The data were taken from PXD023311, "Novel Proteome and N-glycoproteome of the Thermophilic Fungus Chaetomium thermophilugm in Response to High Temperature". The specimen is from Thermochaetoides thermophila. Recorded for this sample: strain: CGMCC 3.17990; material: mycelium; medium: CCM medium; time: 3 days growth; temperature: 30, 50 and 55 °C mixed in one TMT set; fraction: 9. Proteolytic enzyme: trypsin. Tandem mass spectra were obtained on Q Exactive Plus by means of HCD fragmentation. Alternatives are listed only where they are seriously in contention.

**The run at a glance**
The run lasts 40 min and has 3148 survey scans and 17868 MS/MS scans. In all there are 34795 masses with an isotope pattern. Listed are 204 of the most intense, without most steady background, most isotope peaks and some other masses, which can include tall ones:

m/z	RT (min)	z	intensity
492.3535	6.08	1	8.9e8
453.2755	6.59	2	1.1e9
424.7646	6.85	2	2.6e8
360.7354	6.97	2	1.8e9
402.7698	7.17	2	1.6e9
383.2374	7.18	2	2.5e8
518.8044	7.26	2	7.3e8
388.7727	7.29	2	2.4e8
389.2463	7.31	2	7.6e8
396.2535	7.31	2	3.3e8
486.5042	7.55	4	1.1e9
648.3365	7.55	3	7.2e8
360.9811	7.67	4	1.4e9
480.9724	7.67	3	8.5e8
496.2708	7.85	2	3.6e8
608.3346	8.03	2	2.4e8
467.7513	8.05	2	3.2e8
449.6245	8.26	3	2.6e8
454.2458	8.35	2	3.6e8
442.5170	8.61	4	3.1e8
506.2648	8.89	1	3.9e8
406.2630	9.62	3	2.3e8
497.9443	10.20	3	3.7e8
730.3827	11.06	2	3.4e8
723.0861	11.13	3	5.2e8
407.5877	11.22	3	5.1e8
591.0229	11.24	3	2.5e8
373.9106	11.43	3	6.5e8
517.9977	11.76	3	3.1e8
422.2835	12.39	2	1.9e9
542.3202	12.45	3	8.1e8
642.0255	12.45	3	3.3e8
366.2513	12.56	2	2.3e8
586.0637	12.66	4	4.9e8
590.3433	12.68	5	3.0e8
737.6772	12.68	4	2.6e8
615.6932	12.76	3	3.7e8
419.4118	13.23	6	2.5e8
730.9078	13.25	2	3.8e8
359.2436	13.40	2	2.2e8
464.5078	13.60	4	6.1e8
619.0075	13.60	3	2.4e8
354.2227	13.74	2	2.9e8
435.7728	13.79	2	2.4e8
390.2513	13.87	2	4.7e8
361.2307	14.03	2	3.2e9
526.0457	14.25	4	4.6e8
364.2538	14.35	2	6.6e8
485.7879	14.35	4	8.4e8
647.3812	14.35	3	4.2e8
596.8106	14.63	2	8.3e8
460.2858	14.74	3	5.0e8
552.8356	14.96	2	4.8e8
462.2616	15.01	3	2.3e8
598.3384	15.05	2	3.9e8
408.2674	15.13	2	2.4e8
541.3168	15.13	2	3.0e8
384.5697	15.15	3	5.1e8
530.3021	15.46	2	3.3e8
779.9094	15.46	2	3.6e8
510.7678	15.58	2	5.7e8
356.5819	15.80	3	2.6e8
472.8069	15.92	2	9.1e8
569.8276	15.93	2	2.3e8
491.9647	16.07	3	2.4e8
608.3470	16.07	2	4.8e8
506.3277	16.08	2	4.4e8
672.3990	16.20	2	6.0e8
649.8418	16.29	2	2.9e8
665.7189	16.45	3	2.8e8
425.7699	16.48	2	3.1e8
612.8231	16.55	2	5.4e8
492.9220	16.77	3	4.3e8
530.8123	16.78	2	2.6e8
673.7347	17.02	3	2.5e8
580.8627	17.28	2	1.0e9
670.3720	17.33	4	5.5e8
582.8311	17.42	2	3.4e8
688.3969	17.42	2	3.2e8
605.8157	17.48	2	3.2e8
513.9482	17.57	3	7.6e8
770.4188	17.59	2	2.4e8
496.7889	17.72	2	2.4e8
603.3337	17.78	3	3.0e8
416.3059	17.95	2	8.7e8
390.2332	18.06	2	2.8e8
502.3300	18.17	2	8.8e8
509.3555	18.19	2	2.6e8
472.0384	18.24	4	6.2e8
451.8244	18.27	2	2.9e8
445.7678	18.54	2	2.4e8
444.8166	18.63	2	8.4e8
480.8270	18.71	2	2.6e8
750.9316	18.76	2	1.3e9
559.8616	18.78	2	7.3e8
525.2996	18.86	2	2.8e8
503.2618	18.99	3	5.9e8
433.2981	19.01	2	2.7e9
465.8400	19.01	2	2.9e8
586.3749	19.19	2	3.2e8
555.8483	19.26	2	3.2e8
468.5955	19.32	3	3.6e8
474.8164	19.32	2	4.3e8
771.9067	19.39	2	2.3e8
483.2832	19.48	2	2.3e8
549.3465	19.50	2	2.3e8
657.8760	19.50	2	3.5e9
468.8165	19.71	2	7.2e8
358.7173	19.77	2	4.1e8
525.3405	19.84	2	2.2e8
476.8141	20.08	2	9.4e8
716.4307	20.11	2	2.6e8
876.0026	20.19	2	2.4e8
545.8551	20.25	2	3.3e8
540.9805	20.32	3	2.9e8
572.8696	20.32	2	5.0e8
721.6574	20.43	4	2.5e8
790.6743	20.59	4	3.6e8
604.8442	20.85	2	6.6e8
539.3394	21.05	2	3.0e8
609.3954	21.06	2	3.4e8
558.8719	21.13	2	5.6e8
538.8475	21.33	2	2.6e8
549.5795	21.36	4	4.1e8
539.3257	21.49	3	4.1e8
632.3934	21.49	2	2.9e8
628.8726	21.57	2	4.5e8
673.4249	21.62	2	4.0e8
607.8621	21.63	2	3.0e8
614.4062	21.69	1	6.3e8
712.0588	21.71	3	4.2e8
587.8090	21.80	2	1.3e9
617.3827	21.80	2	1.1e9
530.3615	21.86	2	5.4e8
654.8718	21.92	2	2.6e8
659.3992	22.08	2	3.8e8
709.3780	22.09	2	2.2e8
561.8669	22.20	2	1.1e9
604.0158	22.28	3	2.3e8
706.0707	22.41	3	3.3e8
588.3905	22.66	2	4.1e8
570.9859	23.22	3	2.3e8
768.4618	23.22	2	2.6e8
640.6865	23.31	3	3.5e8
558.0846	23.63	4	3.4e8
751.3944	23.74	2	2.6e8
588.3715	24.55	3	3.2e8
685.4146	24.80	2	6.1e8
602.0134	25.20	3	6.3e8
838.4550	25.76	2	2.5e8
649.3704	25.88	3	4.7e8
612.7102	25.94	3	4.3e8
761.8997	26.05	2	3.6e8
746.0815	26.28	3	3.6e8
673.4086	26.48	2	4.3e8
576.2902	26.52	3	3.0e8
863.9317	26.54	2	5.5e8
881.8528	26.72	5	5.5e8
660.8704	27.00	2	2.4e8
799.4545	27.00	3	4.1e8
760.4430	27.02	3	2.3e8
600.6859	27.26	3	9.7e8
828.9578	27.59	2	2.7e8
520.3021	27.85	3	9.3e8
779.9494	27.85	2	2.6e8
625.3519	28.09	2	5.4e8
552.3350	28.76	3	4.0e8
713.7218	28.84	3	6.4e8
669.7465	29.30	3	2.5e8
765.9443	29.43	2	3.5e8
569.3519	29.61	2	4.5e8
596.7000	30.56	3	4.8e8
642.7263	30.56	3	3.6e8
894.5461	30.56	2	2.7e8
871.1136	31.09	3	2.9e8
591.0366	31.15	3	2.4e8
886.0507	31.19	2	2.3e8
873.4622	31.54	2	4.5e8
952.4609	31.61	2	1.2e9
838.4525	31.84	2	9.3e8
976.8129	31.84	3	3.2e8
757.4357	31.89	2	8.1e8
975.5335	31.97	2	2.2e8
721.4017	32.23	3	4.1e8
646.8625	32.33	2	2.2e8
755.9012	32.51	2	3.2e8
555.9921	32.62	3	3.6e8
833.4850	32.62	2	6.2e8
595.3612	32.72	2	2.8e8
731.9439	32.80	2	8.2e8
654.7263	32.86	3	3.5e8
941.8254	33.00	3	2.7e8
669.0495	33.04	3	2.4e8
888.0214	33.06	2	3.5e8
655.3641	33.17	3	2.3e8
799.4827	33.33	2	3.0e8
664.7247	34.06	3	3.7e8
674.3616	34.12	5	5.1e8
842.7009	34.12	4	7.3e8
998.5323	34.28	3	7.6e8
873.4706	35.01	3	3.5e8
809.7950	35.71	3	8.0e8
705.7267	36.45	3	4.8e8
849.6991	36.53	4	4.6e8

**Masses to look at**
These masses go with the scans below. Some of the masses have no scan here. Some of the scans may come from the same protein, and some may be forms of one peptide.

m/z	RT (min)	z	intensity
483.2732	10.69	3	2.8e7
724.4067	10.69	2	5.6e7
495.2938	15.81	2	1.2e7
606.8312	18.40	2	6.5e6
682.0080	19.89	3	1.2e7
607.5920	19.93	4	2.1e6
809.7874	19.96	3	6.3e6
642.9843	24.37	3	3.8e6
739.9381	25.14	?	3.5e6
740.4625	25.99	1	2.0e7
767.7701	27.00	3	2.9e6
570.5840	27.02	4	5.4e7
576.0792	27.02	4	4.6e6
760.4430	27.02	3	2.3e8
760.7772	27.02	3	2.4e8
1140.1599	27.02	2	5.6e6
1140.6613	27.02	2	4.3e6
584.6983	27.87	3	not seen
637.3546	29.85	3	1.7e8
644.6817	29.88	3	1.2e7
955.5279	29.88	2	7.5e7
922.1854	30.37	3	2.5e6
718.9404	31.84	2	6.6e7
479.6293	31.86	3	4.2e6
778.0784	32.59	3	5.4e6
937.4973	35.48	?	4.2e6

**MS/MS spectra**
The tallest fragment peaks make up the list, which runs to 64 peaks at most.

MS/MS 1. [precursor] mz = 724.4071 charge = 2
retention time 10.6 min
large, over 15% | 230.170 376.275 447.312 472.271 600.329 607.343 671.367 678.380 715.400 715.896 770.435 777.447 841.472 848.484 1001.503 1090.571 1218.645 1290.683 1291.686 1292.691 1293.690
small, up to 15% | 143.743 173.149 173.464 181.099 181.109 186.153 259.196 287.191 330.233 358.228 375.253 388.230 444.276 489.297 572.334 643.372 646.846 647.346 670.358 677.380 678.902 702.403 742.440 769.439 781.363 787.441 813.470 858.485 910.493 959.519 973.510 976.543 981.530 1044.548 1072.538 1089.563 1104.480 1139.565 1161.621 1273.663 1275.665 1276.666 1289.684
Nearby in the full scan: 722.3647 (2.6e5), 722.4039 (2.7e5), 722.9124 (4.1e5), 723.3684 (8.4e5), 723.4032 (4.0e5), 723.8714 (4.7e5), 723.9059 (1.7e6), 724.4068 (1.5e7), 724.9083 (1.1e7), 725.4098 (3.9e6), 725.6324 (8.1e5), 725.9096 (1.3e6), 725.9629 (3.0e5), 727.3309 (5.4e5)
Peak assignments: 230.170 cleaved tag, 259.196 a1, 287.191 b1, 330.233 a2, 358.228 b2, 376.275 y1, 444.276 a3, 447.312 y2, 472.271 b3, 572.334 a4, 600.329 b4, 607.343 y3, 643.372 a5, 671.367 b5, 678.380 y4, 715.400 p-H2O++, 715.896 p-NH3++, 742.440 a6, 770.435 b6, 777.447 y5, 841.472 b7, 848.484 y6, 959.519 y7-NH3, 973.510 a8, 976.543 y7, 1001.503 b8, 1044.548 a9, 1072.538 b9, 1161.621 y9
Interpretation: [+229.1629]-GANQAVAC[+57.0215]AK[+229.1629], near certain, 99%
Source protein: Ribokinase (CTHT_0030580, G0S3T6, Chaetomium thermophilum)

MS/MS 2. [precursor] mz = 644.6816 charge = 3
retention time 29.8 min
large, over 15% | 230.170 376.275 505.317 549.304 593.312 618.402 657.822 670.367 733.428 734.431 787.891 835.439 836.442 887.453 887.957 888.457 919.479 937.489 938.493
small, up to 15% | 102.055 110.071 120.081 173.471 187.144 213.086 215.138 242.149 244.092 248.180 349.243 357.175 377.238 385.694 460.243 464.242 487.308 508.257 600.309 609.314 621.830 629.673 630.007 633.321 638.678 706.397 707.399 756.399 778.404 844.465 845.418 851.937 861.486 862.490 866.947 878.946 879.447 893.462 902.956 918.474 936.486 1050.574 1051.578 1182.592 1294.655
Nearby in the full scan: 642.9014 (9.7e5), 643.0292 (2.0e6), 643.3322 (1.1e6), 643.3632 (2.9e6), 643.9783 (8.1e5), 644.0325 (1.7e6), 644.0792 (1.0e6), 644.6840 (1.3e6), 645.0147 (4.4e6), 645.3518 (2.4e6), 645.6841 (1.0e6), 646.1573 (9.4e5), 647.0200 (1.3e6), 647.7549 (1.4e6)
Peak assignments: none
Interpretation: unknown

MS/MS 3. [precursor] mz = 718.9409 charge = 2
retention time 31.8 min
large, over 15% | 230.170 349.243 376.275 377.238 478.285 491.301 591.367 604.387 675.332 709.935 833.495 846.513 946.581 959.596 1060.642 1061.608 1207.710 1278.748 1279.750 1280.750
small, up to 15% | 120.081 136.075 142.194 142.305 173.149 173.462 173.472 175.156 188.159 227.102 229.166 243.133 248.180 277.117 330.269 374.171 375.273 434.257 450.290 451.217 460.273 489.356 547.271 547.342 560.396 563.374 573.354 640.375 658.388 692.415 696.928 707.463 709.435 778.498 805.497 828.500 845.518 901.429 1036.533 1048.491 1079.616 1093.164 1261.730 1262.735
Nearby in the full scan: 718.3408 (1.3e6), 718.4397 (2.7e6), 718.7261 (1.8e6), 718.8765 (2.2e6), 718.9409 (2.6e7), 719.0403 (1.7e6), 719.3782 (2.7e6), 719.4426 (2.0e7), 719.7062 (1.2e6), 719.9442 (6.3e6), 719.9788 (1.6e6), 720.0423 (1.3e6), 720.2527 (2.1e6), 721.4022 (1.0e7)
Peak assignments: 120.081 immonium F, 230.170 cleaved tag, 243.133 internal-LE, 349.243 a1, 376.275 y1, 377.238 b1, 450.290 a2, 460.273 b2-H2O, 478.285 b2, 491.301 y2, 563.374 a3, 573.354 b3-H2O, 591.367 b3, 604.387 y3, 709.935 p-H2O++, 805.497 a5, 828.500 y5-H2O, 833.495 b5, 846.513 y5, 946.581 b6, 959.596 y6, 1060.642 y7, 1061.608 b7
Interpretation: [+229.1629]-FTLELIDK[+229.1629], near certain, 99%
Source protein: Aminopeptidase (CTHT_0020550, G0S3C8, Chaetomium thermophilum)

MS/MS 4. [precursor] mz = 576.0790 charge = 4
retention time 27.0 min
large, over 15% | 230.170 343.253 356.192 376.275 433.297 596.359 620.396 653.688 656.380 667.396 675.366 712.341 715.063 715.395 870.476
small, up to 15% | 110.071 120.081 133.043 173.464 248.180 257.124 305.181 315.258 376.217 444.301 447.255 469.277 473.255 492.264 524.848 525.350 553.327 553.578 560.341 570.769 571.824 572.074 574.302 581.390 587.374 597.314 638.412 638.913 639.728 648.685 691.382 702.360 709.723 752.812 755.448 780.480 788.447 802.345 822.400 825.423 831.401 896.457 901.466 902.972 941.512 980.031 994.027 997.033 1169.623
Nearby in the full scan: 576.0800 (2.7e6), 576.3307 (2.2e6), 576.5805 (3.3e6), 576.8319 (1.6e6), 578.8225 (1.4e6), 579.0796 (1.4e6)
Peak assignments: 120.081 immonium F, 133.043 immonium C(cam), 230.170 cleaved tag, 315.258 a1, 343.253 b1, 376.275 y1, 524.848 y5++, 525.350 y5++ isotope, 571.824 p-NH3++++, 572.074 p-NH3++++ isotope, 581.390 y6++, 587.374 b3, 620.396 y3, 638.412 y7++, 638.913 y7++ isotope, 653.688 y12+++, 980.031 y12++
Interpretation: [+229.1629]-LPFC[+57.0215]QENLAK[+229.1629]PFK[+229.1629] with a sodium ion in place of a proton (+21.982 Da) (unlocalised), very likely, 90%
Source protein: Carbon-sulfur lyase-like protein (CTHT_0051380, G0SDD3, Chaetomium thermophilum)

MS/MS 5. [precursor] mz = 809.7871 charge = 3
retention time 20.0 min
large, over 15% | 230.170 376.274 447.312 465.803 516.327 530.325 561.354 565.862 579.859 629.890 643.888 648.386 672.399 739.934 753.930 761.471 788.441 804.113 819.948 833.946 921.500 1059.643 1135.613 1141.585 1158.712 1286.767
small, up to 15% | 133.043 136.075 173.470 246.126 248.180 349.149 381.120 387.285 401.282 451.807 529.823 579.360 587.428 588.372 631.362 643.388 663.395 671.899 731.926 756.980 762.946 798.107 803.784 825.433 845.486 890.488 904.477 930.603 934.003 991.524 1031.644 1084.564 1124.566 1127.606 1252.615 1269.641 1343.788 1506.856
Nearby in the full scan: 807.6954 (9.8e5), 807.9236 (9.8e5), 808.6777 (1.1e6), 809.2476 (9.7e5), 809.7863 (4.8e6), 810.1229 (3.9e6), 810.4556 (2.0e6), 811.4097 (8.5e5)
Peak assignments: 133.043 immonium C(cam), 136.075 immonium Y, 230.170 cleaved tag, 349.149 internal-QGY, 376.274 y1, 381.120 internal-GYC[+57.0215], 401.282 b3++, 447.312 y2, 465.803 b4++, 530.325 b5++, 561.354 y3, 579.859 b6++, 587.428 b1, 631.362 y4-NH3, 643.888 b7++, 648.386 y4, 663.395 b8-H2O++, 672.399 b8++, 753.930 b9++, 761.471 y5, 803.784 p-H2O+++, 804.113 p-NH3+++, 825.433 b10-NH3++, 833.946 b10++, 890.488 b11++, 904.477 y6-NH3, 921.500 y6, 930.603 b4, 934.003 b12++, 1031.644 a5, 1059.643 b5, 1084.564 y7, 1124.566 y8-NH3, 1141.585 y8, 1158.712 b6, 1252.615 y9-NH3, 1269.641 y9, 1286.767 b7, 1343.788 b8, 1506.856 b9
Interpretation: [+229.1629]-K[+229.1629]TIEEVQGYC[+57.0215]LSNAK[+229.1629], near certain, 99%
Source protein: Tryptophan--tRNA ligase, cytoplasmic (CTHT_0061760, G0SFE5, Chaetomium thermophilum)

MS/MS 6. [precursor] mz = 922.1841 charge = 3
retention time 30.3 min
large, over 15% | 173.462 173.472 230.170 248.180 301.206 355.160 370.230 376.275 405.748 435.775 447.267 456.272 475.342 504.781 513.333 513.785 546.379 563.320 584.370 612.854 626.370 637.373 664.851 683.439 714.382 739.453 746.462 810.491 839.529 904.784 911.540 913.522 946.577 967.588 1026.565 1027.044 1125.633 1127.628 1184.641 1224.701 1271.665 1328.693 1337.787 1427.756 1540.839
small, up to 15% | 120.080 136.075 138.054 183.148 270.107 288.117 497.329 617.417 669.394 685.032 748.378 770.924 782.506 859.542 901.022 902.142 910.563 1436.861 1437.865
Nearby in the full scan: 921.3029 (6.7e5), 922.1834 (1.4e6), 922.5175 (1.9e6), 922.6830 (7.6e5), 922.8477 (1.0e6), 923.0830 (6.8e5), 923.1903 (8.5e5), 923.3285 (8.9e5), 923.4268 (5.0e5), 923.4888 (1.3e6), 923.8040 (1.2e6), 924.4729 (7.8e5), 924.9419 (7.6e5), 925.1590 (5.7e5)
Peak assignments: 230.170 cleaved tag, 270.107 internal-ATD-H2O, 288.117 internal-ATD, 301.206 b1, 376.275 y1, 497.329 b3, 513.333 y2, 584.370 y3, 626.370 b4, 664.851 y12++, 683.439 y4, 714.382 y13++, 739.453 b5, 770.924 y14++, 782.506 y5, 810.491 b6, 839.529 y6, 910.563 y7, 911.540 b7, 967.588 y8, 1026.565 b8, 1125.633 b9, 1184.641 y10, 1224.701 b10, 1271.665 y11, 1328.693 y12, 1337.787 b11, 1427.756 y13, 1436.861 b12, 1437.865 b12 isotope, 1540.839 y14
Interpretation: [+229.1629]-APVEIATDVVIVGSGC[+57.0215]GAGVVAHK[+229.1629], near certain, 99%
Source protein: Long-chain-alcohol oxidase (CTHT_0018560, G0S2U9, Chaetomium thermophilum)

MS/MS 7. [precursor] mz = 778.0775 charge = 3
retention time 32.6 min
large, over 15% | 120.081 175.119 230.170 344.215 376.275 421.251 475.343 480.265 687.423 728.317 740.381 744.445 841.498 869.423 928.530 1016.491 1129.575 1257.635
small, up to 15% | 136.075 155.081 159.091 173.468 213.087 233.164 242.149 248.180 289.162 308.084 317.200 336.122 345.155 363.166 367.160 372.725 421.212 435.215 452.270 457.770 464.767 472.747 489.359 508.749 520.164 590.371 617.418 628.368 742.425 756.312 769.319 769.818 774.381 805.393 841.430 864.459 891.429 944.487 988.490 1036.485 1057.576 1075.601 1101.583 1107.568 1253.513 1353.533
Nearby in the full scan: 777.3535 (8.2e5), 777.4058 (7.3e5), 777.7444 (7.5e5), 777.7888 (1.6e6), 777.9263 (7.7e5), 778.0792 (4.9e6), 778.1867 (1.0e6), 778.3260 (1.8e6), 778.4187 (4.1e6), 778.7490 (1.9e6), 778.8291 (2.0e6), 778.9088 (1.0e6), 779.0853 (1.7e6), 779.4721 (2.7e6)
Peak assignments: 120.081 immonium F, 136.075 immonium Y, 155.081 internal-PG, 213.087 internal-PD, 230.170 cleaved tag, 242.149 internal-LQ, 317.200 b1, 344.215 y4++, 345.155 internal-QFS-H2O, 363.166 internal-QFS, 367.160 internal-PGPD, 372.725 y5++, 376.275 y1, 421.251 y6++, 452.270 a2, 464.767 y7++, 475.343 y2, 480.265 b2, 590.371 y3, 687.423 y4, 740.381 b4, 744.445 y5, 841.430 a5, 841.498 y6, 869.423 b5, 928.530 y7, 988.490 a6, 1016.491 b6, 1075.601 y8, 1101.583 a7, 1129.575 b7, 1257.635 b8
Interpretation: [+229.1629]-SYPYEFLQFSPGPDVK[+229.1629], near certain, 99%
Source protein: Long-chain-alcohol oxidase (CTHT_0018560, G0S2U9, Chaetomium thermophilum)

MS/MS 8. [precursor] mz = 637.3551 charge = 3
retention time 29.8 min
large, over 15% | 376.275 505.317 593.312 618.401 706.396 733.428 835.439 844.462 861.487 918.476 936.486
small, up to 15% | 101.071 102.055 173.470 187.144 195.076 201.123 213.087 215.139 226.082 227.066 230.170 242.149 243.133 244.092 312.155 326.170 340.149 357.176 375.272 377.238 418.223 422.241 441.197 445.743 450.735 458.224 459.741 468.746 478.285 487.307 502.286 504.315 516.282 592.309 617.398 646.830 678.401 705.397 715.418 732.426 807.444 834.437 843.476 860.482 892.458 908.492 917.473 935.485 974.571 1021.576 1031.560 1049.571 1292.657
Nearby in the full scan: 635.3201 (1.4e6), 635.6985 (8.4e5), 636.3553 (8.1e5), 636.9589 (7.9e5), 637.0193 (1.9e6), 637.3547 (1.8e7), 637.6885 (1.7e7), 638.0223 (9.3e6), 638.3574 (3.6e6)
Peak assignments: 101.071 immonium Q, 102.055 immonium E, 187.144 internal-TL-CO, 215.139 internal-TL, 230.170 cleaved tag, 242.149 internal-LQ, 243.133 internal-IE, 244.092 internal-QD, 357.176 internal-LQD, 376.275 y1, 377.238 b1, 422.241 y5-H2O++, 458.224 internal-TLQD, 478.285 b2, 487.307 y2-H2O, 505.317 y2, 593.312 b3, 618.401 y3, 678.401 a4, 706.396 b4, 715.418 y4-H2O, 733.428 y4, 807.444 a5, 835.439 b5, 843.476 y5-H2O, 844.462 y5-NH3, 861.487 y5, 908.492 a6, 918.476 b6-H2O, 936.486 b6, 974.571 y6, 1021.576 a7, 1031.560 b7-H2O, 1049.571 b7, 1292.657 b9
Interpretation: [+229.1629]-FTDIETLQDIEK[+229.1629], near certain, 99%
Source protein: Aminopeptidase (CTHT_0020550, G0S3C8, Chaetomium thermophilum)

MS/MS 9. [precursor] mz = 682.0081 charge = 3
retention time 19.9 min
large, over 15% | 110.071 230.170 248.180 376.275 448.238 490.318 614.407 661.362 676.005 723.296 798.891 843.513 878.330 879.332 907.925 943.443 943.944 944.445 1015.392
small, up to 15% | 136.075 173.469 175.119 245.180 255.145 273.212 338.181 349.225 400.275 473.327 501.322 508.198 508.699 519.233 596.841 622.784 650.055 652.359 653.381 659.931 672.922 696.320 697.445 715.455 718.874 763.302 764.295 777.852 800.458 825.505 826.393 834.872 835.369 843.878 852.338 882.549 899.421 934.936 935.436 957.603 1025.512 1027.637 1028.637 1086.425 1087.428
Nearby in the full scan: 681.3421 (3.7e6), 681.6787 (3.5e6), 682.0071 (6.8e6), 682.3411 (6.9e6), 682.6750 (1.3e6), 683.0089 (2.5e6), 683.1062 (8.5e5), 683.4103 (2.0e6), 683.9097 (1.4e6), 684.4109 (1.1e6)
Peak assignments: 110.071 immonium H, 175.119 y1, 230.170 cleaved tag, 255.145 y2-NH3, 273.212 a1, 400.275 b2, 473.327 a3, 501.322 b3, 508.198 y8++, 508.699 y8++ isotope, 519.233 y4, 614.407 b4, 697.445 b5-H2O, 715.455 b5, 763.302 y6, 825.505 b6-H2O, 843.513 b6, 878.330 y7, 879.332 y7 isotope, 1015.392 y8, 1027.637 b8, 1028.637 b8 isotope, 1086.425 y9, 1087.428 y9 isotope
Interpretation: [+229.1629]-AVTLTQLAHDEDC[+57.0215]SPR with an M+2 precursor, near certain, 99%
Source protein: Uncharacterized protein (CTHT_0026960, G0S6V0, Chaetomium thermophilum)

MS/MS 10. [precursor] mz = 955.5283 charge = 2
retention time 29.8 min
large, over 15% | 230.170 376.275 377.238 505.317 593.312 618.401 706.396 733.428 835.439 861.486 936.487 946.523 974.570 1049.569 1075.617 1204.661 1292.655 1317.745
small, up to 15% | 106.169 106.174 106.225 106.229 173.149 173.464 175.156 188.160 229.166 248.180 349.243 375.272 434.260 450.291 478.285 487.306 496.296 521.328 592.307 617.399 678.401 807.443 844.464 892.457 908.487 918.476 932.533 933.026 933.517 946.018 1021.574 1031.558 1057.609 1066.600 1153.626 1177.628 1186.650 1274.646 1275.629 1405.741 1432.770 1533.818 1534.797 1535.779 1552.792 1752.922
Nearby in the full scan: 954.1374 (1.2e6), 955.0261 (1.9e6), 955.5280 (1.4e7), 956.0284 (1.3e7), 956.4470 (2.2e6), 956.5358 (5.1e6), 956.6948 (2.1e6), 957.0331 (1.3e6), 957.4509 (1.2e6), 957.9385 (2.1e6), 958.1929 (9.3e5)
Same neutral mass as scan 8, at another charge and at about the same time. The peaks in common include scan 8's b7, b9, y1, y2, y3, y4, y5 and y6.
Peak assignments: 230.170 cleaved tag, 349.243 a1, 376.275 y1, 377.238 b1, 450.291 a2, 478.285 b2, 487.306 y2-H2O, 505.317 y2, 593.312 b3, 618.401 y3, 678.401 a4, 706.396 b4, 733.428 y4, 807.443 a5, 835.439 b5, 844.464 y5-NH3, 861.486 y5, 908.487 a6, 918.476 b6-H2O, 936.487 b6, 946.523 p-H2O++, 974.570 y6, 1021.574 a7, 1031.558 b7-H2O, 1049.569 b7, 1057.609 y7-H2O, 1075.617 y7, 1177.628 b8, 1186.650 y8-H2O, 1204.661 y8, 1274.646 b9-H2O, 1275.629 b9-NH3, 1292.655 b9, 1317.745 y9, 1405.741 b10, 1432.770 y10, 1533.818 y11
Interpretation: [+229.1629]-FTDIETLQDIEK[+229.1629], near certain, 99%
Source protein: Aminopeptidase (CTHT_0020550, G0S3C8, Chaetomium thermophilum)

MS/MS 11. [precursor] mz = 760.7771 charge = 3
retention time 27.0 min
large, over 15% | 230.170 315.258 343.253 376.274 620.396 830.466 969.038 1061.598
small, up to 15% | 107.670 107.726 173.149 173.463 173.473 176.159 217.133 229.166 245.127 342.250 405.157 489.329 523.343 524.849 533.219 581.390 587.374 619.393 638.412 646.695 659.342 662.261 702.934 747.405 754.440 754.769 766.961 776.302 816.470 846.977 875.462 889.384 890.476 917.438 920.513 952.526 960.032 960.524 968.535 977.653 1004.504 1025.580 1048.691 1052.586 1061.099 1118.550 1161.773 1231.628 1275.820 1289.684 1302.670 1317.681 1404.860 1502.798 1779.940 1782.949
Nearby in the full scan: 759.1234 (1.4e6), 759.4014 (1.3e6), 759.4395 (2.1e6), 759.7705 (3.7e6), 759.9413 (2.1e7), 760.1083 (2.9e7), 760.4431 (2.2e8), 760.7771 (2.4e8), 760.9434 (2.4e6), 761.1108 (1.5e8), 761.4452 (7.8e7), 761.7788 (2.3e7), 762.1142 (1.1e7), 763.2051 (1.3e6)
Peak assignments: 217.133 internal-PF-CO, 230.170 cleaved tag, 245.127 internal-PF, 315.258 a1, 343.253 b1, 376.274 y1, 405.157 internal-PFC[+57.0215], 489.329 y4++, 523.343 y2, 524.849 y5++, 533.219 internal-PFC[+57.0215]Q, 581.390 y6++, 587.374 b3, 620.396 y3, 638.412 y7++, 662.261 internal-PFC[+57.0215]QE, 702.934 y8++, 747.405 b4, 754.440 p-H2O+++, 754.769 p-NH3+++, 766.961 y9++, 776.302 internal-PFC[+57.0215]QEN, 830.466 b10++, 846.977 y10++, 875.462 b5, 920.513 y11++, 952.526 b12++, 960.032 y12-H2O++, 960.524 y12-NH3++, 969.038 y12++, 977.653 y4, 1004.504 b6, 1048.691 y5, 1118.550 b7, 1161.773 y6, 1231.628 b8, 1275.820 y7, 1302.670 b9, 1404.860 y8
Interpretation: [+229.1629]-LPFC[+57.0215]QENLAK[+229.1629]PFK[+229.1629] with an M+1 precursor, near certain, 99%
Source protein: Carbon-sulfur lyase-like protein (CTHT_0051380, G0SDD3, Chaetomium thermophilum)

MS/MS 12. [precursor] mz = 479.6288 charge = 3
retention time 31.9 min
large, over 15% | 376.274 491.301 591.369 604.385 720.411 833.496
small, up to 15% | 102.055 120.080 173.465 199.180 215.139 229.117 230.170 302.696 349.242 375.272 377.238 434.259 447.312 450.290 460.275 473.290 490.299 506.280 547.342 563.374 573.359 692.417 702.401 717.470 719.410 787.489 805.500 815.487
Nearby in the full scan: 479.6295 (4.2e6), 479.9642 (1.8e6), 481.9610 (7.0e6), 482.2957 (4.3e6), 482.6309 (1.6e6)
The same neutral mass as scan 3, in a different charge state and at about the same time. The peaks in common include scan 3's b1, b3, b5, y1, y2 and y3.
Peak assignments: 102.055 immonium E, 120.080 immonium F, 215.139 internal-TL, 229.117 internal-ID, 230.170 cleaved tag, 302.696 y3++, 349.242 a1, 376.274 y1, 377.238 b1, 450.290 a2, 460.275 b2-H2O, 473.290 y2-H2O, 491.301 y2, 563.374 a3, 573.359 b3-H2O, 591.369 b3, 604.385 y3, 692.417 a4, 702.401 b4-H2O, 717.470 y4, 720.411 b4, 805.500 a5, 815.487 b5-H2O, 833.496 b5
Interpretation: [+229.1629]-FTLELIDK[+229.1629], near certain, 99%
Source protein: Aminopeptidase (CTHT_0020550, G0S3C8, Chaetomium thermophilum)

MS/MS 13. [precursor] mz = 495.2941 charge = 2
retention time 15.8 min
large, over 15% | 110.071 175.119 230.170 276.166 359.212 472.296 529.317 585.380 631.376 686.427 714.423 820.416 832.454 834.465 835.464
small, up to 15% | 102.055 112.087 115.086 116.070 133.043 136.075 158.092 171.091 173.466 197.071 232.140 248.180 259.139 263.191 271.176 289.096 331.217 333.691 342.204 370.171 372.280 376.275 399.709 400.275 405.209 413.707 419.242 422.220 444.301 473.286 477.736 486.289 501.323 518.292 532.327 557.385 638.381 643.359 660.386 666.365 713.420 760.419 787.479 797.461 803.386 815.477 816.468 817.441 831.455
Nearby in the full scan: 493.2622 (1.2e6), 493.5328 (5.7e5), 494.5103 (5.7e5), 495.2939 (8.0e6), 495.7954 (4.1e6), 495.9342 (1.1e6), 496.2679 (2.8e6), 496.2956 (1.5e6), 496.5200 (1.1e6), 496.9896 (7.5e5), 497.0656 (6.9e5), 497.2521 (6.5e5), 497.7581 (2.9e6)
Peak assignments: none
Interpretation: unassigned

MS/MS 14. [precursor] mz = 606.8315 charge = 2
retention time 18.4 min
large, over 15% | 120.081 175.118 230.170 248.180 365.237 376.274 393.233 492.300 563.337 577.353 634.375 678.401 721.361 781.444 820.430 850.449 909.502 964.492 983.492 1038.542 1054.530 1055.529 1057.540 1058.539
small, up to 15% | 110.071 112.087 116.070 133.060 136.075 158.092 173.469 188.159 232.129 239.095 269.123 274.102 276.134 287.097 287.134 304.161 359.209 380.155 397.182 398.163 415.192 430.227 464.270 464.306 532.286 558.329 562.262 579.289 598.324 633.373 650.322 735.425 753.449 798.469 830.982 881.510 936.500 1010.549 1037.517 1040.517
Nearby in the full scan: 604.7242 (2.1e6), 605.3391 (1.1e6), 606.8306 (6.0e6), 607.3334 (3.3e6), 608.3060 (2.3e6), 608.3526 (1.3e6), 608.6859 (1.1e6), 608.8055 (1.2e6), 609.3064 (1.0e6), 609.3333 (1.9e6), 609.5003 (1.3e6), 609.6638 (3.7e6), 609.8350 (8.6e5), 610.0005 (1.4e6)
Peak assignments: 112.087 immonium R-NH3, 120.081 immonium F, 136.075 immonium Y, 158.092 y1-NH3, 175.118 y1, 230.170 cleaved tag, 287.134 y2-NH3, 304.161 y2, 365.237 a1, 393.233 b1, 415.192 y3-NH3, 464.306 a2, 492.300 b2, 562.262 y4-NH3, 563.337 b3, 579.289 y4, 598.324 p-NH3++, 634.375 b4, 650.322 y5, 721.361 y6, 753.449 a5, 781.444 b5, 820.430 y7, 881.510 a6, 909.502 b6, 1010.549 a7, 1038.542 b7
Interpretation: [+229.1629]-YVAAFQER, near certain, 99%
Source protein: Tryptophan--tRNA ligase, cytoplasmic (CTHT_0061760, G0SFE5, Chaetomium thermophilum)

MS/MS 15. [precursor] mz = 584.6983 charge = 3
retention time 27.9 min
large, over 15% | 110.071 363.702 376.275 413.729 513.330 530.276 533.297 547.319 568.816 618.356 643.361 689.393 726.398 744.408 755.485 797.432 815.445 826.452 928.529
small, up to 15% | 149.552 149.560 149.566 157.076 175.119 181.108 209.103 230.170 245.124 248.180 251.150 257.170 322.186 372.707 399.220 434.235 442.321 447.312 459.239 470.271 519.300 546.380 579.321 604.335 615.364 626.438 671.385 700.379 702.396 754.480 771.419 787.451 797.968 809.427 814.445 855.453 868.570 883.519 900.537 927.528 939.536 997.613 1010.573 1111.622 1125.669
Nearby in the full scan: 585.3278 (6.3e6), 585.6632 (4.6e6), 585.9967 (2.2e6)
Peak assignments: 110.071 immonium H, 230.170 cleaved tag, 257.170 y2++, 376.275 y1, 442.321 b2, 513.330 y2, 626.438 b4, 754.480 y4, 755.485 b5, 868.570 b6, 883.519 y5, 997.613 b7, 1125.669 b8
Interpretation: [+229.1629]-LVALEIEQLHK[+229.1629] with an M+1 precursor, near certain, 99%
Source protein: non-specific serine/threonine protein kinase (CTHT_0014250, G0S1N6, Chaetomium thermophilum)

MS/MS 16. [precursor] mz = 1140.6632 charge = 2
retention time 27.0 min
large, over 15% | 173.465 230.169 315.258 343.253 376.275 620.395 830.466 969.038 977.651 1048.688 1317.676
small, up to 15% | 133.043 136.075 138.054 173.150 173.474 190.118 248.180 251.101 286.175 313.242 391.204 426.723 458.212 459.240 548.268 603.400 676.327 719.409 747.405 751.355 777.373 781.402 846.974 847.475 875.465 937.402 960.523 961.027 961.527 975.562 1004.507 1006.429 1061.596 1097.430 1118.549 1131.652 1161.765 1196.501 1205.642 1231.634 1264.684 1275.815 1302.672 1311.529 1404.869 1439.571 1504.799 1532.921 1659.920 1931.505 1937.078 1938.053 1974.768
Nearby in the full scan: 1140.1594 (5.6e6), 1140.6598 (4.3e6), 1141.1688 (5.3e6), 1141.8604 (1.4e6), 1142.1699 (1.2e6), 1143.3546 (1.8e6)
Peak assignments: 133.043 immonium C(cam), 230.169 cleaved tag, 315.258 a1, 343.253 b1, 376.275 y1, 620.395 y3, 719.409 a4, 747.405 b4, 830.466 b10++, 846.974 y10++, 847.475 y10++ isotope, 875.465 b5, 960.523 y12-NH3++, 961.027 y12-NH3++ isotope, 961.527 y12-NH3++ 2nd isotope, 969.038 y12++, 977.651 y4, 1004.507 b6, 1048.688 y5, 1118.549 b7, 1131.652 p-NH3++, 1161.765 y6, 1231.634 b8, 1275.815 y7, 1302.672 b9, 1404.869 y8, 1532.921 y9, 1659.920 b10, 1937.078 y12
Interpretation: [+229.1629]-LPFC[+57.0215]QENLAK[+229.1629]PFK[+229.1629] with an M+1 precursor, near certain, 99%
Source protein: Carbon-sulfur lyase-like protein (CTHT_0051380, G0SDD3, Chaetomium thermophilum)

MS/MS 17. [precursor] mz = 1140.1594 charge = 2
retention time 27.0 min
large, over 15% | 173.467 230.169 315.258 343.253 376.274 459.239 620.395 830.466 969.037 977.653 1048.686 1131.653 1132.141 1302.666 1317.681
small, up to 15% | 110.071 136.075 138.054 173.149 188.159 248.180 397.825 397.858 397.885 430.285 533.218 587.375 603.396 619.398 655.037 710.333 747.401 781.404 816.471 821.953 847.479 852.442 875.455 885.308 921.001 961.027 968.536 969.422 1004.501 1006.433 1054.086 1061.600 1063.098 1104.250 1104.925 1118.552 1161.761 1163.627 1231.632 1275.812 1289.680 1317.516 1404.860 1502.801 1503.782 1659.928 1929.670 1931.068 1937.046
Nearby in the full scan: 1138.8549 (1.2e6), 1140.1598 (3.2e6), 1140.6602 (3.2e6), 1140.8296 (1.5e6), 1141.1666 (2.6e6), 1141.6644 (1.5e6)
Against scan 4, this peptide measures about 21.98 Da lighter. Shared peaks include scan 4's b1, b3, y1 and y3. Shifted by that mass, divided by the ion's charge: that scan's y12++ to 969.037.
Peak assignments: 230.169 cleaved tag, 315.258 a1, 343.253 b1, 376.274 y1, 533.218 internal-PFC[+57.0215]Q, 587.375 b3, 620.395 y3, 747.401 b4, 821.953 b10-NH3++, 830.466 b10++, 875.455 b5, 969.037 y12++, 977.653 y4, 1004.501 b6, 1048.686 y5, 1118.552 b7, 1131.653 p-NH3++, 1161.761 y6, 1231.632 b8, 1275.812 y7, 1302.666 b9, 1404.860 y8, 1659.928 b10, 1937.046 y12
Interpretation: [+229.1629]-LPFC[+57.0215]QENLAK[+229.1629]PFK[+229.1629], near certain, 99%
Source protein: Carbon-sulfur lyase-like protein (CTHT_0051380, G0SDD3, Chaetomium thermophilum)

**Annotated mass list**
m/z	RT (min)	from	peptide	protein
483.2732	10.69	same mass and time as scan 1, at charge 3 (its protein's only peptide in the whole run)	[+229.1629]-GANQAVAC[+57.0215]AK[+229.1629]	Ribokinase (G0S3T6) (rests on one peptide)
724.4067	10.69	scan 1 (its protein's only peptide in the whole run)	[+229.1629]-GANQAVAC[+57.0215]AK[+229.1629]	Ribokinase (G0S3T6) (rests on one peptide)
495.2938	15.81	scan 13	not assigned	-
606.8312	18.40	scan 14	[+229.1629]-YVAAFQER	Tryptophan--tRNA ligase, cytoplasmic (G0SFE5)
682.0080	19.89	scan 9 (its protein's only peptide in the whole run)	[+229.1629]-AVTLTQLAHDEDC[+57.0215]SPR with an M+2 precursor	Uncharacterized protein (G0S6V0) (rests on one peptide)
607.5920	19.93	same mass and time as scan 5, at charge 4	[+229.1629]-K[+229.1629]TIEEVQGYC[+57.0215]LSNAK[+229.1629]	Tryptophan--tRNA ligase, cytoplasmic (G0SFE5)
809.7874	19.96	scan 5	[+229.1629]-K[+229.1629]TIEEVQGYC[+57.0215]LSNAK[+229.1629]	Tryptophan--tRNA ligase, cytoplasmic (G0SFE5)
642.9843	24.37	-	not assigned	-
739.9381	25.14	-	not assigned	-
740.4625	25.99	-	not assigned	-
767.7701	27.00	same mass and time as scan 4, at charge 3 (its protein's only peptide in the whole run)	[+229.1629]-LPFC[+57.0215]QENLAK[+229.1629]PFK[+229.1629], carrying a sodium ion in place of a proton (+21.982 Da) at an undetermined site	Carbon-sulfur lyase-like protein (G0SDD3) (rests on one peptide)
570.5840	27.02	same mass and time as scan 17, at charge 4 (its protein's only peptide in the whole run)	[+229.1629]-LPFC[+57.0215]QENLAK[+229.1629]PFK[+229.1629]	Carbon-sulfur lyase-like protein (G0SDD3) (rests on one peptide)
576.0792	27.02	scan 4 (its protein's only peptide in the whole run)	[+229.1629]-LPFC[+57.0215]QENLAK[+229.1629]PFK[+229.1629] with a sodium ion in place of a proton (+21.982 Da) (unlocalised)	Carbon-sulfur lyase-like protein (G0SDD3) (rests on one peptide)
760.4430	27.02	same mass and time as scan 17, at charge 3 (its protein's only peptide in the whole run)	[+229.1629]-LPFC[+57.0215]QENLAK[+229.1629]PFK[+229.1629]	Carbon-sulfur lyase-like protein (G0SDD3) (rests on one peptide)
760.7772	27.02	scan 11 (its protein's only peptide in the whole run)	[+229.1629]-LPFC[+57.0215]QENLAK[+229.1629]PFK[+229.1629] with an M+1 precursor	Carbon-sulfur lyase-like protein (G0SDD3) (rests on one peptide)
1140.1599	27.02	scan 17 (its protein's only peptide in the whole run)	[+229.1629]-LPFC[+57.0215]QENLAK[+229.1629]PFK[+229.1629]	Carbon-sulfur lyase-like protein (G0SDD3) (rests on one peptide)
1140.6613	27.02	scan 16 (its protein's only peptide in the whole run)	[+229.1629]-LPFC[+57.0215]QENLAK[+229.1629]PFK[+229.1629] with an M+1 precursor	Carbon-sulfur lyase-like protein (G0SDD3) (rests on one peptide)
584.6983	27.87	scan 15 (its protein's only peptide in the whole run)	[+229.1629]-LVALEIEQLHK[+229.1629] with an M+1 precursor	non-specific serine/threonine protein kinase (G0S1N6) (rests on one peptide)
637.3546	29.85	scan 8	[+229.1629]-FTDIETLQDIEK[+229.1629]	Aminopeptidase (G0S3C8)
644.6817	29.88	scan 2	not assigned	-
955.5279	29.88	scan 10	[+229.1629]-FTDIETLQDIEK[+229.1629]	Aminopeptidase (G0S3C8)
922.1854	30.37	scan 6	[+229.1629]-APVEIATDVVIVGSGC[+57.0215]GAGVVAHK[+229.1629]	Long-chain-alcohol oxidase (G0S2U9)
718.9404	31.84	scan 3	[+229.1629]-FTLELIDK[+229.1629]	Aminopeptidase (G0S3C8)
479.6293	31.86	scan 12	[+229.1629]-FTLELIDK[+229.1629]	Aminopeptidase (G0S3C8)
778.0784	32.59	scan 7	[+229.1629]-SYPYEFLQFSPGPDVK[+229.1629]	Long-chain-alcohol oxidase (G0S2U9)
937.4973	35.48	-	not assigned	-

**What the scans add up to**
- Scans 3, 8, 10 and 12: 2 peptides of Aminopeptidase (CTHT_0020550, G0S3C8, Chaetomium thermophilum). These scans cover residues 636-643 and 828-839 of its 884 residues.
- Scans 5 and 14: 2 peptides of Tryptophan--tRNA ligase, cytoplasmic (CTHT_0061760, G0SFE5, Chaetomium thermophilum). These scans cover residues 148-162 and 384-391 of its 492 residues.
- Scans 6 and 7: 2 peptides of Long-chain-alcohol oxidase (CTHT_0018560, G0S2U9, Chaetomium thermophilum). These scans cover residues 214-253 of its 786 residues.